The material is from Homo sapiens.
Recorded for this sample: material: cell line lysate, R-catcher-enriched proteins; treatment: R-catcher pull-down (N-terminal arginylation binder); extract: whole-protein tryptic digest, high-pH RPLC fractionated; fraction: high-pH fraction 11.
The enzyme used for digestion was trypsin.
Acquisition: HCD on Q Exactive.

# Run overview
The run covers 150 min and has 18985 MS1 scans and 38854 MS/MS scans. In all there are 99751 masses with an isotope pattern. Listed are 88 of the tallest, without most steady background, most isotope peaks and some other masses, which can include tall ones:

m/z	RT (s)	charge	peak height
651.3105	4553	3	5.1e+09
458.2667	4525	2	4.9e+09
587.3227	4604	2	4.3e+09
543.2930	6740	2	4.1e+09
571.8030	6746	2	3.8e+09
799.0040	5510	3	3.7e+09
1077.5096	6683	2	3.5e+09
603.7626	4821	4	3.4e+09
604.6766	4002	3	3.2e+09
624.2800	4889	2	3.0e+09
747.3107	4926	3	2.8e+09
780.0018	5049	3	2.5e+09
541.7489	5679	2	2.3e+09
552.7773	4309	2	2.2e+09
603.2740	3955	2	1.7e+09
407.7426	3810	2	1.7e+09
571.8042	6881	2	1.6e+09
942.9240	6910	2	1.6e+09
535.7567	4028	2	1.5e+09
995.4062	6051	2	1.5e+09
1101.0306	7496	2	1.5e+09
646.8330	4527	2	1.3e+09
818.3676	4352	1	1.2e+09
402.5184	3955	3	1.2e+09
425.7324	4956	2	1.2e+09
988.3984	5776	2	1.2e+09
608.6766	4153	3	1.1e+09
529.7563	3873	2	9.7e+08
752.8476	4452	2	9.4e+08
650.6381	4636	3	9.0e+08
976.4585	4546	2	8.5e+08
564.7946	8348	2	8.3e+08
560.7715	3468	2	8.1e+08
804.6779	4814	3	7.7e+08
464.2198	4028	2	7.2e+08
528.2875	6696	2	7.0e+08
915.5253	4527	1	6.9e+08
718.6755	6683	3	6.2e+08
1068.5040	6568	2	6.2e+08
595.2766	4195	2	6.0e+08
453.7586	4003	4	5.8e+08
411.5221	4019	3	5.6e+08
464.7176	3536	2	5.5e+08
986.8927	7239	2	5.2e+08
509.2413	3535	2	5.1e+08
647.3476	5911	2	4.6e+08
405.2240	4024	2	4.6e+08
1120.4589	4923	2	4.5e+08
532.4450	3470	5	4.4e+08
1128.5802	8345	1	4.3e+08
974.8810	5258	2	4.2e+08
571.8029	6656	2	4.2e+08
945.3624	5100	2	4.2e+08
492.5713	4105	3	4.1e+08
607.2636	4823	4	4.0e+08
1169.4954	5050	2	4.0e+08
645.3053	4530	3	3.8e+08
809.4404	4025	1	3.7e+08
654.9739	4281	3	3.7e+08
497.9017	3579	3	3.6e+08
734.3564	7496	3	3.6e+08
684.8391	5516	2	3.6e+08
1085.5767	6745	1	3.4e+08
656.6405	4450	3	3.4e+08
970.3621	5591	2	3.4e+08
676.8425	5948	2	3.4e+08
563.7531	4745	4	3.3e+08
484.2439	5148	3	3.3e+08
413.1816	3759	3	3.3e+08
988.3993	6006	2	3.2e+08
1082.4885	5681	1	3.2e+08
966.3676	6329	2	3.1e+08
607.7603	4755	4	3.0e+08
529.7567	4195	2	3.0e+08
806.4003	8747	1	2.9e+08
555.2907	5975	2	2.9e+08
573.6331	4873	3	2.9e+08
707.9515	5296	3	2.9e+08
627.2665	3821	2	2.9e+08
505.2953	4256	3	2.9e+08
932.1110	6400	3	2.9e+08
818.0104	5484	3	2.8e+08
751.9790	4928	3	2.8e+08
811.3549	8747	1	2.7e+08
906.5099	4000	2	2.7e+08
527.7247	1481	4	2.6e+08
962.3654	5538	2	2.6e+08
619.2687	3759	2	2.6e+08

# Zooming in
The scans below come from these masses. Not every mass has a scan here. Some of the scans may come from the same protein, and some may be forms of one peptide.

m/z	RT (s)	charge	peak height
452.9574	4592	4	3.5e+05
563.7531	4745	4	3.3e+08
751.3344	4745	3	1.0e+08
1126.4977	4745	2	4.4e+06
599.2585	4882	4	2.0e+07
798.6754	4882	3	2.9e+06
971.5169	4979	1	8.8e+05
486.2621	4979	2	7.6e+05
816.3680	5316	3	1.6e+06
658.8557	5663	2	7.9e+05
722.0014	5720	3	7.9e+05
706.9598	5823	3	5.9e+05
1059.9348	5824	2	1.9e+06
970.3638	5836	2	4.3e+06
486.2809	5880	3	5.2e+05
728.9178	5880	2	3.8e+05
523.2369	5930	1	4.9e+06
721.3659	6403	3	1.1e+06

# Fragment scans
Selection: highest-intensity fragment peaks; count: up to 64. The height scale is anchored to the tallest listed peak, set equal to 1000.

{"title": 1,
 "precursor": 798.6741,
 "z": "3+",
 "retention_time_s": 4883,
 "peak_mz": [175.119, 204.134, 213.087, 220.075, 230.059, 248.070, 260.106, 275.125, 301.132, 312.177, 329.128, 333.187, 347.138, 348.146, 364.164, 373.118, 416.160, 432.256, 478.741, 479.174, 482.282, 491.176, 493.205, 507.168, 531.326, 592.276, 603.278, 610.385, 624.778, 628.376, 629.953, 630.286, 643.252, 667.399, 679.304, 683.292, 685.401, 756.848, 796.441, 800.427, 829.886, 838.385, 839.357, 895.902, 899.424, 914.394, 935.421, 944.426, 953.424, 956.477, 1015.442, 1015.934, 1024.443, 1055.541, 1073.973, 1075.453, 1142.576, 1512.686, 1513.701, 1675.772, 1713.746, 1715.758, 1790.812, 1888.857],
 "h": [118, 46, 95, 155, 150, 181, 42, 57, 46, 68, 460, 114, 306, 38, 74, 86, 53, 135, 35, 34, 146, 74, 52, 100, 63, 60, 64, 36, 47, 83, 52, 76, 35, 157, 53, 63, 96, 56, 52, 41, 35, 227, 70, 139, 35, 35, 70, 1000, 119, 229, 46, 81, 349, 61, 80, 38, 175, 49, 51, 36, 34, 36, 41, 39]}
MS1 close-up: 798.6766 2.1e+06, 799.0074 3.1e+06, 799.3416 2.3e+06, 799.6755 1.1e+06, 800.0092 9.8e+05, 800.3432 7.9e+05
Peak annotations:
175.119,y1 +R
312.177,y2 +H
482.282,y4 +GL
610.385,y5 +K
667.399,y6 +G
796.441,y7 +E
956.477,y8 +C[Carbamidomethyl]
478.741,y8(2+)
1055.541,y9 +V
1142.576,y10 +S
756.848,y13(2+) +D[Dehydrated]LC[Carbamidomethyl]
1675.772,y14 +Y
838.385,y14(2+)
895.902,y15(2+) +D
944.426,y16(2+) +P
1024.443,y17(2+) +C[Carbamidomethyl]
683.292,y17(3+)
1073.973,y18(2+) +V
248.070,b2 +C[Carbamidomethyl]S
347.138,b3 +V
507.168,b4 +C[Carbamidomethyl]
935.421,y16-H2O(2+)
1015.442,y17-H2O(2+)
1015.934,y17-NH3(2+)
230.059,b2-H2O
329.128,b3-H2O
220.075,a2
479.174,a4
213.087,int PD
260.106,int VC[Carbamidomethyl]
373.118,int C[Carbamidomethyl]PD
Assignment: C[Carbamidomethyl]SVC[Carbamidomethyl]PDYD[Dehydrated]LC[Carbamidomethyl]SVC[Carbamidomethyl]EGKGLHR, good, 85%; or another sequence or form, speculative, 15%

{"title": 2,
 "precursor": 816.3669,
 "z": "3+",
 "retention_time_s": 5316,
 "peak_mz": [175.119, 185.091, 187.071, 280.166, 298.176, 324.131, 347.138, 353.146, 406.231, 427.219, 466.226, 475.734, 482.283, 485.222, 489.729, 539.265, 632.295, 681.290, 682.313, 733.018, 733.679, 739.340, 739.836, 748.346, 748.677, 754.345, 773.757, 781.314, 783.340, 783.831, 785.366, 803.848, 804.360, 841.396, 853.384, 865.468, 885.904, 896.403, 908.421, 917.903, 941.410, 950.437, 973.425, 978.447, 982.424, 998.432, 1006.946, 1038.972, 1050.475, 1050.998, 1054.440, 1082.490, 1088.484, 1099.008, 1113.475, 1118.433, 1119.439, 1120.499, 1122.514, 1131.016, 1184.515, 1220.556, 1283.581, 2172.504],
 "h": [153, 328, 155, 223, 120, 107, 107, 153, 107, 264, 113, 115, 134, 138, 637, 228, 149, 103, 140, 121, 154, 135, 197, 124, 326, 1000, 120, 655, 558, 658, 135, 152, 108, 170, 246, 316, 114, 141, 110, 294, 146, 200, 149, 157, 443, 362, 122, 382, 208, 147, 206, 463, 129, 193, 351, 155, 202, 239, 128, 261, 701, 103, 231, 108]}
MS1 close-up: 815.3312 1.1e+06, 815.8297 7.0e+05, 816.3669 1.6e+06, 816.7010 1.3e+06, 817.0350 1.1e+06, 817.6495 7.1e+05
Peak annotations:
406.231,y4
682.313,y6 +EM[Oxidation]
783.340,y7 +T
941.410,y9 +SA
998.432,y10 +G
1113.475,y11 +D
1184.515,y12 +A
1283.581,y13 +V
739.340,y15(2+) +GH
803.848,y16(2+) +E
853.384,y17(2+) +V
917.903,y18(2+) +E
982.424,y19(2+) +E
1038.972,y20(2+) +L
1082.490,y21(2+) +S
1131.016,y22(2+) +P
754.345,y22(3+)
187.071,b2 +DA
841.396,b8
632.295,b12(2+)
885.904,y18-CH4SO(2+)
950.437,y19-CH4SO(2+)
973.425,y19-H2O(2+)
1099.008,y22-CH4SO(2+)
1122.514,y22-NH3(2+)
353.146,b4-H2O
466.226,b5-H2O
280.166,int PSL-H2O
298.176,int PSL
324.131,int EGH
427.219,int PSLE
739.836,y15(2+) isotope
Assignment: DAPSLEEVEGHVADGSATEM[Oxidation]GTTK, firm, 99%

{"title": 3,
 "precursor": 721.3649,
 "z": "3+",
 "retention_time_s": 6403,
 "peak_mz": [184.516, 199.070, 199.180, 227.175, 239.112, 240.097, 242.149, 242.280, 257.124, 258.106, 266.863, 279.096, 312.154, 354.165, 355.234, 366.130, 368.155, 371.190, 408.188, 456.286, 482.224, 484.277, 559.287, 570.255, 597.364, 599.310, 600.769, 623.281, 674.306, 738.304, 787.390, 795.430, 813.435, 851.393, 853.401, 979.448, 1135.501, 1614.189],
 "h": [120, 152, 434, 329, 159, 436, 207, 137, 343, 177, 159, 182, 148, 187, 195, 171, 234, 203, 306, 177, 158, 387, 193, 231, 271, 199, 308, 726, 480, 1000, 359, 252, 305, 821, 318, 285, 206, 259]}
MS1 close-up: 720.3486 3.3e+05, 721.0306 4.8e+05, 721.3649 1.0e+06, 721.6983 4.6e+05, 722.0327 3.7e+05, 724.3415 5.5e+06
Peak annotations:
408.188,y3 +NM[Oxidation]K
623.281,y5 +SQ
738.304,y6 +D
851.393,y7 +L
979.448,y8 +Q
227.175,b2 +LL
355.234,b3 +Q
484.277,b4 +E
597.364,b5 +L
813.435,b7 +DT
559.287,y5-CH4SO
674.306,y6-CH4SO
787.390,y7-CH4SO
795.430,b7-H2O
199.180,a2
240.097,int QE-H2O
242.149,int LQ
257.124,int QQ
258.106,int QE
371.190,int LQE
Assignment: LLQELDTLQQQLDSQNM[Oxidation]K at M+1, firm, 98%

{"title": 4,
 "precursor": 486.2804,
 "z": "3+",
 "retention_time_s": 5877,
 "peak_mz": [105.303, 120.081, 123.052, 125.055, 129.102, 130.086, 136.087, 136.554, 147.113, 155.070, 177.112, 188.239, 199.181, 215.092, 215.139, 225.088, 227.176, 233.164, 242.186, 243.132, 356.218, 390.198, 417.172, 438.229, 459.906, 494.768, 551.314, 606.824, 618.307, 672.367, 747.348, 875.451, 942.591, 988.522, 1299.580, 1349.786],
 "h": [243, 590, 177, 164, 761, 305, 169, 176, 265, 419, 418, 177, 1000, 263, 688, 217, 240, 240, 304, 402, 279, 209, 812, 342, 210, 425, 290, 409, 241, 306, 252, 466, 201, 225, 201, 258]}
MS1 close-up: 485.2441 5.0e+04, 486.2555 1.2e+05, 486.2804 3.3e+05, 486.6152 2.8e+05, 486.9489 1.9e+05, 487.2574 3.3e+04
Peak annotations:
147.113,y1 +K
390.198,y3 +NE
618.307,y5 +VE
747.348,y6 +E
875.451,y7 +K
438.229,y7(2+)
988.522,y8 +L
494.768,y8(2+)
551.314,y9(2+) +I
672.367,y11(2+) +LE
227.176,b2 +LL
356.218,b3 +E
129.102,y1-H2O
130.086,y1-NH3
606.824,y10-H2O(2+)
199.181,a2
215.139,int LE-CO
242.186,int LK
243.132,int LE
Assignment: LLEILKEVENEK, firm, 99%

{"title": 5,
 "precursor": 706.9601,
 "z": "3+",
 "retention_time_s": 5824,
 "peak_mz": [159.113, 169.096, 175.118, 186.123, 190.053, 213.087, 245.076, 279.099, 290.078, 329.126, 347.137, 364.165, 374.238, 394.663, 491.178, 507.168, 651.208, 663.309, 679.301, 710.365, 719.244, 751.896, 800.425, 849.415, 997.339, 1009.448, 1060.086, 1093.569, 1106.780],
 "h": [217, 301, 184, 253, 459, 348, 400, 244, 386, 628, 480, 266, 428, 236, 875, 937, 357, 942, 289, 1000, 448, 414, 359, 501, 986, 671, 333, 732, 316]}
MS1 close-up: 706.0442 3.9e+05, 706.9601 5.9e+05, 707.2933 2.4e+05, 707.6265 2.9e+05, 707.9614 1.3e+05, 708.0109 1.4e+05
Peak annotations:
159.113,y3(2+) +KGL
374.238,y4 +G
663.309,y6 +C[Carbamidomethyl]E
849.415,y8 +SV
1009.448,y9 +C[Carbamidomethyl]
347.137,b3 +C[Carbamidomethyl]SV
507.168,b4 +C[Carbamidomethyl]
719.244,b6 +PD
997.339,b8 +YD
329.126,b3-H2O
186.123,int GK
213.087,int PD
279.099,int DY
290.078,int C[Carbamidomethyl]E
491.178,int PDYD
Assignment: C[Carbamidomethyl]SVC[Carbamidomethyl]PDYDLC[Carbamidomethyl]SVC[Carbamidomethyl]EGKGL, firm, 99%

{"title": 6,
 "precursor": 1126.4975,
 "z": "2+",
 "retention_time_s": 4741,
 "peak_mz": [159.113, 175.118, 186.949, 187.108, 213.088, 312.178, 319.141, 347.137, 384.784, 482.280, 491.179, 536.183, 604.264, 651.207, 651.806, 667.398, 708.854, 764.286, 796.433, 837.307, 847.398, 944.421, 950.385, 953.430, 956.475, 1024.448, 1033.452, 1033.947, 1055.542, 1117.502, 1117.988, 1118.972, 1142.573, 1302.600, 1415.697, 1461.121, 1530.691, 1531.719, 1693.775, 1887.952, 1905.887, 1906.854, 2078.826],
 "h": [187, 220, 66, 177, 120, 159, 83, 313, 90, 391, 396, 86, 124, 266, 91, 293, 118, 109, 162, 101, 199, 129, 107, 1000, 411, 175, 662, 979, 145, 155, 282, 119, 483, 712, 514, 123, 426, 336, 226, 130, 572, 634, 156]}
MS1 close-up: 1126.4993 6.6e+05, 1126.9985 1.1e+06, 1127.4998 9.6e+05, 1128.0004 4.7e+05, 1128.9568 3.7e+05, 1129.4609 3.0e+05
Relative to scan 1, the neutral mass is about 142.02 Da lighter. Shared peaks include that scan's y1, y2, y4, y6, y7, y8, y9 and y10. Shifted by that mass, divided by the ion's charge: that scan's y17(2+) to 953.430 (y16(2+) here).
Peak annotations:
175.118,y1 +R
312.178,y2 +H
482.280,y4 +GL
667.398,y6 +GK
796.433,y7 +E
956.475,y8 +C[Carbamidomethyl]
1055.542,y9 +V
1142.573,y10 +S
1302.600,y11 +C[Carbamidomethyl]
651.806,y11(2+)
1415.697,y12 +L
1530.691,y13 +D
1693.775,y14 +Y
847.398,y14(2+)
1905.887,y16 +PD
953.430,y16(2+)
1033.452,y17(2+) +C[Carbamidomethyl]
187.108,b2 +SV
347.137,b3 +C[Carbamidomethyl]
837.307,b7
950.385,b8 +L
944.421,y16-H2O(2+)
1024.448,y17-H2O(2+)
159.113,a2
319.141,a3
1117.502,parent-H2O(2+)
1117.988,parent-NH3(2+)
213.088,int PD
491.179,int PDYD
536.183,int C[Carbamidomethyl]PDY
604.264,int PDYDL
764.286,int PDYDLC[Carbamidomethyl]
1033.947,y17(2+) isotope
Assignment: SVC[Carbamidomethyl]PDYDLC[Carbamidomethyl]SVC[Carbamidomethyl]EGKGLHR, firm, 99%

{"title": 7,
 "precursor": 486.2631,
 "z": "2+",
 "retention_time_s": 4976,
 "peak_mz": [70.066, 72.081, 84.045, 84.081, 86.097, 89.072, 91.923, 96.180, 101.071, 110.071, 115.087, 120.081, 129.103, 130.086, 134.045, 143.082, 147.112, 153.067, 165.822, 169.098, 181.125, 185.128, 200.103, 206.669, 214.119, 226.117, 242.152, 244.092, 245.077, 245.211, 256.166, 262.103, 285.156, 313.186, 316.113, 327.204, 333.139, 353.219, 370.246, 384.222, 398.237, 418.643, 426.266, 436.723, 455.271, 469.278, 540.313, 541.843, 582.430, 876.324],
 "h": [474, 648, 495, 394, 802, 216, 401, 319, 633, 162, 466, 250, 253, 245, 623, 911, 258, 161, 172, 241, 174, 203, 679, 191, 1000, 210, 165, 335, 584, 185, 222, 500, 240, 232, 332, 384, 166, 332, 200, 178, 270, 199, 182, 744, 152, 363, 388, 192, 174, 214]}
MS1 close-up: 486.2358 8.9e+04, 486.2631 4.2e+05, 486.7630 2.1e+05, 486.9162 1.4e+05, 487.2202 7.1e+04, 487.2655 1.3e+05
Peak annotations:
134.045,y1 +D
262.103,y2 +Q
333.139,y3 +A
143.082,b2 +AA
214.119,b3 +A
327.204,b4 +L
398.237,b5 +A
469.278,b6 +A
540.313,b7 +A
244.092,y2-H2O
245.077,y2-NH3
316.113,y3-NH3
115.087,a2
370.246,a5
185.128,int AL
200.103,int AQ
242.152,int AAV
256.166,int AAL
313.186,int AAAV
72.081,Imm-V
84.045,Imm-Q-NH3
86.097,Imm-L/I
101.071,Imm-Q
Assignment: AAALAAAVAQD, firm, 99%

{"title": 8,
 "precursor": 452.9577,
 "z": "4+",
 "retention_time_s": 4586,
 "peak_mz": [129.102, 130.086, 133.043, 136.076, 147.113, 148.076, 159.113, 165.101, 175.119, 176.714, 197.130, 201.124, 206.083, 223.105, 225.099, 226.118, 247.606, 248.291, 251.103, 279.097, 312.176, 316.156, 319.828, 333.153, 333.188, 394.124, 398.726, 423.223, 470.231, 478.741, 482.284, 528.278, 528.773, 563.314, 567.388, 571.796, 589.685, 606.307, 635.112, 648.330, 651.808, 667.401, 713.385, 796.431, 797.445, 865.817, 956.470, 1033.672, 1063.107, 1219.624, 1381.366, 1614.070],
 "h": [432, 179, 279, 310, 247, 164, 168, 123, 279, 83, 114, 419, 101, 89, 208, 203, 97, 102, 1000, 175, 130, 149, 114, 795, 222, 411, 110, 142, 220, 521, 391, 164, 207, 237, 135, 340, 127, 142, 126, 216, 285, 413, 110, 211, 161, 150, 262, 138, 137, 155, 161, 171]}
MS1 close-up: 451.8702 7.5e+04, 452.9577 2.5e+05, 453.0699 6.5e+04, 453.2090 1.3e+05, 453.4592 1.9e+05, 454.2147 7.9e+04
Relative to scan 6, this peptide measures about 443.18 Da lighter. The peaks in common include scan 6's y1, y2, y4, y6, y7, y8 and y11(2+). Shifted by that mass: scan 6's b7 to 394.124 (b3 here).
Peak annotations:
175.119,y1 +R
312.176,y2 +H
482.284,y4 +GL
667.401,y6 +GK
796.431,y7 +E
398.726,y7(2+)
956.470,y8 +C[Carbamidomethyl]
478.741,y8(2+)
528.278,y9(2+) +V
571.796,y10(2+) +S
651.808,y11(2+) +C[Carbamidomethyl]
279.097,b2 +DY
394.124,b3 +D
470.231,y8-NH3(2+)
251.103,a2
133.043,Imm-C(cam)
136.076,Imm-Y
Assignment: DYDLC[Carbamidomethyl]SVC[Carbamidomethyl]EGKGLHR, firm, 99%

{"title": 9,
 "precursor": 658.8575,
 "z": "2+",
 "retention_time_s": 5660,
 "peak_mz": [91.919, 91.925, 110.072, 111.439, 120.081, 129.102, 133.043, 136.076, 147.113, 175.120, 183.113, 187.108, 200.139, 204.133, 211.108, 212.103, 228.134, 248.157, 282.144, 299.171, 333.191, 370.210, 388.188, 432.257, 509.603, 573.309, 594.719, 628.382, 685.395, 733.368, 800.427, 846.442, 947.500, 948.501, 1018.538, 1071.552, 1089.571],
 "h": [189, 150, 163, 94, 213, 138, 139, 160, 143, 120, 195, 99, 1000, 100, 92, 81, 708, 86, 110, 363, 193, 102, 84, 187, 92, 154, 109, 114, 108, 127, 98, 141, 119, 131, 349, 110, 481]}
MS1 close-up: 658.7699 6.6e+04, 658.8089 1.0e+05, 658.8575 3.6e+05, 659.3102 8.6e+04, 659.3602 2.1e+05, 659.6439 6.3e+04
Peak annotations:
147.113,y1 +K
248.157,y2 +T
733.368,y6
846.442,y7 +L
947.500,y8 +T
1018.538,y9 +A
1089.571,y10 +A
228.134,b2 +NL
299.171,b3 +A
370.210,b4 +A
129.102,y1-H2O
1071.552,y10-H2O
211.108,b2-NH3
282.144,b3-NH3
200.139,a2
948.501,y8 isotope
Assignment: NLAATLQDIETK, firm, 99%

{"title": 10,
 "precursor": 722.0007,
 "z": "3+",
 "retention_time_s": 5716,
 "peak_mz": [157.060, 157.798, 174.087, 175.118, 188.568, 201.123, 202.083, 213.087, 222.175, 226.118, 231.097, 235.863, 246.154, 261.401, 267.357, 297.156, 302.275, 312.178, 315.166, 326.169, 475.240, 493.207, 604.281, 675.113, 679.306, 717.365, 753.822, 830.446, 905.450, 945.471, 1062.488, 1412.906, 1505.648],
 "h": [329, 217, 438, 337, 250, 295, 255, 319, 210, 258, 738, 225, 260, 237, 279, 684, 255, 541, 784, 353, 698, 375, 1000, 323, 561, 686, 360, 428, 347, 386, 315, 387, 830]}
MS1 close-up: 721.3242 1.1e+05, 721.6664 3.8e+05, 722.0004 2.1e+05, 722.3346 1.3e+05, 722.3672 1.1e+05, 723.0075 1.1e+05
Peak annotations:
175.118,y1 +R
312.178,y2 +H
475.240,y3 +Y
604.281,y4 +E
717.365,y5 +L
830.446,y6 +L
945.471,y7 +D
1505.648,y12
202.083,b2 +NS
315.166,b3 +I
297.156,b3-H2O
174.087,a2
201.123,int SI
213.087,int TE-H2O
231.097,int TE
Assignment: NSITEISDNEDDLLEYHR at M+1, firm, 98%

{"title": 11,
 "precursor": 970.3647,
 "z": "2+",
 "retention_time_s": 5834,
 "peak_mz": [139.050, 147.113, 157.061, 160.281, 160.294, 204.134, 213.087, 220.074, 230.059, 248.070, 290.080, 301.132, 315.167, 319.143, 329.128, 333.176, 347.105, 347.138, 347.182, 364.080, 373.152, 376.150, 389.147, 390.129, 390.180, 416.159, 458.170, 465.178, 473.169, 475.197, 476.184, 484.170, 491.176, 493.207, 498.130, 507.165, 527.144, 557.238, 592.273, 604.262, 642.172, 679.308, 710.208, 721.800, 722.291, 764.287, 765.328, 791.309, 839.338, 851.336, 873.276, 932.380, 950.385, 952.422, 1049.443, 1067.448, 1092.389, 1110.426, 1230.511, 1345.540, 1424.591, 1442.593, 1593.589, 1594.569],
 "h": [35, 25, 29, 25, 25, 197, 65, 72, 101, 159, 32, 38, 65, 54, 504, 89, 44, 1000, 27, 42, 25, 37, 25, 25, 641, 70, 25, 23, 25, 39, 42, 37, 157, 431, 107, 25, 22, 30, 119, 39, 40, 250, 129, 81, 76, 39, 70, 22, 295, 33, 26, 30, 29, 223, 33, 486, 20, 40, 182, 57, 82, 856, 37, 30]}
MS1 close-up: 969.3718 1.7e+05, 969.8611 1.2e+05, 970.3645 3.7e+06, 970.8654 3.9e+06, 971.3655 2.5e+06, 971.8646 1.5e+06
Peak annotations:
147.113,y1 +K
204.134,y2 +G
333.176,y3 +E
493.207,y4 +C[Carbamidomethyl]
592.273,y5 +V
679.308,y6 +S
839.338,y7 +C[Carbamidomethyl]
952.422,y8 +L
1067.448,y9 +D
1230.511,y10 +Y
1345.540,y11 +D
1442.593,y12 +P
721.800,y12(2+)
1593.589,y13 +C[Trioxidation]
248.070,b2 +C[Carbamidomethyl]S
347.138,b3 +V
498.130,b4 +C[Trioxidation]
710.208,b6 +PD
873.276,b7 +Y
315.167,y3-H2O
475.197,y4-H2O
476.184,y4-NH3
1049.443,y9-H2O
1424.591,y12-H2O
230.059,b2-H2O
329.128,b3-H2O
220.074,a2
319.143,a3
213.087,int PD
290.080,int C[Carbamidomethyl]E
364.080,int C[Trioxidation]PD
376.150,int PDY
389.147,int DLC[Carbamidomethyl]
491.176,int PDYD
527.144,int C[Trioxidation]PDY
604.262,int PDYDL
764.287,int PDYDLC[Carbamidomethyl]
Assignment: C[Carbamidomethyl]SVC[Trioxidation]PDYDLC[Carbamidomethyl]SVC[Carbamidomethyl]EGK, good, 90%

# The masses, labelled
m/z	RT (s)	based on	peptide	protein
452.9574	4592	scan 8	DYDLC[Carbamidomethyl]SVC[Carbamidomethyl]EGKGLHR	SQSTM1
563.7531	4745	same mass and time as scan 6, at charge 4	SVC[Carbamidomethyl]PDYDLC[Carbamidomethyl]SVC[Carbamidomethyl]EGKGLHR	SQSTM1
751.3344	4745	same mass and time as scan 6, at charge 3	SVC[Carbamidomethyl]PDYDLC[Carbamidomethyl]SVC[Carbamidomethyl]EGKGLHR	SQSTM1
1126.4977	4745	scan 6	SVC[Carbamidomethyl]PDYDLC[Carbamidomethyl]SVC[Carbamidomethyl]EGKGLHR	SQSTM1
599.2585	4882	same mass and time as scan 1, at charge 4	C[Carbamidomethyl]SVC[Carbamidomethyl]PDYD[Dehydrated]LC[Carbamidomethyl]SVC[Carbamidomethyl]EGKGLHR	SQSTM1
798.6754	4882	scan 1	C[Carbamidomethyl]SVC[Carbamidomethyl]PDYD[Dehydrated]LC[Carbamidomethyl]SVC[Carbamidomethyl]EGKGLHR	SQSTM1
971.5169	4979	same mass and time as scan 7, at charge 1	AAALAAAVAQD	GADD45GIP1
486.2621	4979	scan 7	AAALAAAVAQD	GADD45GIP1
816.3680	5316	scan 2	DAPSLEEVEGHVADGSATEM[Oxidation]GTTK	NCAPH
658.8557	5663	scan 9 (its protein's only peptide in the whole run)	NLAATLQDIETK	PHLDB1 (rests on one peptide)
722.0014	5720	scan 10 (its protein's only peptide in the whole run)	NSITEISDNEDDLLEYHR at M+1	PHLDB1 (rests on one peptide)
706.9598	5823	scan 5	C[Carbamidomethyl]SVC[Carbamidomethyl]PDYDLC[Carbamidomethyl]SVC[Carbamidomethyl]EGKGL	SQSTM1
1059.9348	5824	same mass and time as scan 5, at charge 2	C[Carbamidomethyl]SVC[Carbamidomethyl]PDYDLC[Carbamidomethyl]SVC[Carbamidomethyl]EGKGL	SQSTM1
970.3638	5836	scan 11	C[Carbamidomethyl]SVC[Trioxidation]PDYDLC[Carbamidomethyl]SVC[Carbamidomethyl]EGK	SQSTM1
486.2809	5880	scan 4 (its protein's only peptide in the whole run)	LLEILKEVENEK	ERC1 (or a close relative) (rests on one peptide)
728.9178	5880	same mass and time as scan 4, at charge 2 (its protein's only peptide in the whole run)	LLEILKEVENEK	ERC1 (or a close relative) (rests on one peptide)
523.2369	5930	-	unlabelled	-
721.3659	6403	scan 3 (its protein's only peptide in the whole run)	LLQELDTLQQQLDSQNM[Oxidation]K at M+1	IFT74 (rests on one peptide)

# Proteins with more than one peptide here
- Scans 1, 5, 6, 8 and 11: 5 peptides of Sequestosome-1 (SQSTM1, Q13501). These scans cover residues 142-161 of its 440 residues.
- Scans 9 and 10: 2 peptides of Pleckstrin homology-like domain family B member 1 (PHLDB1, Q86UU1). These scans cover residues 577-594 and 1021-1032 of its 1377 residues.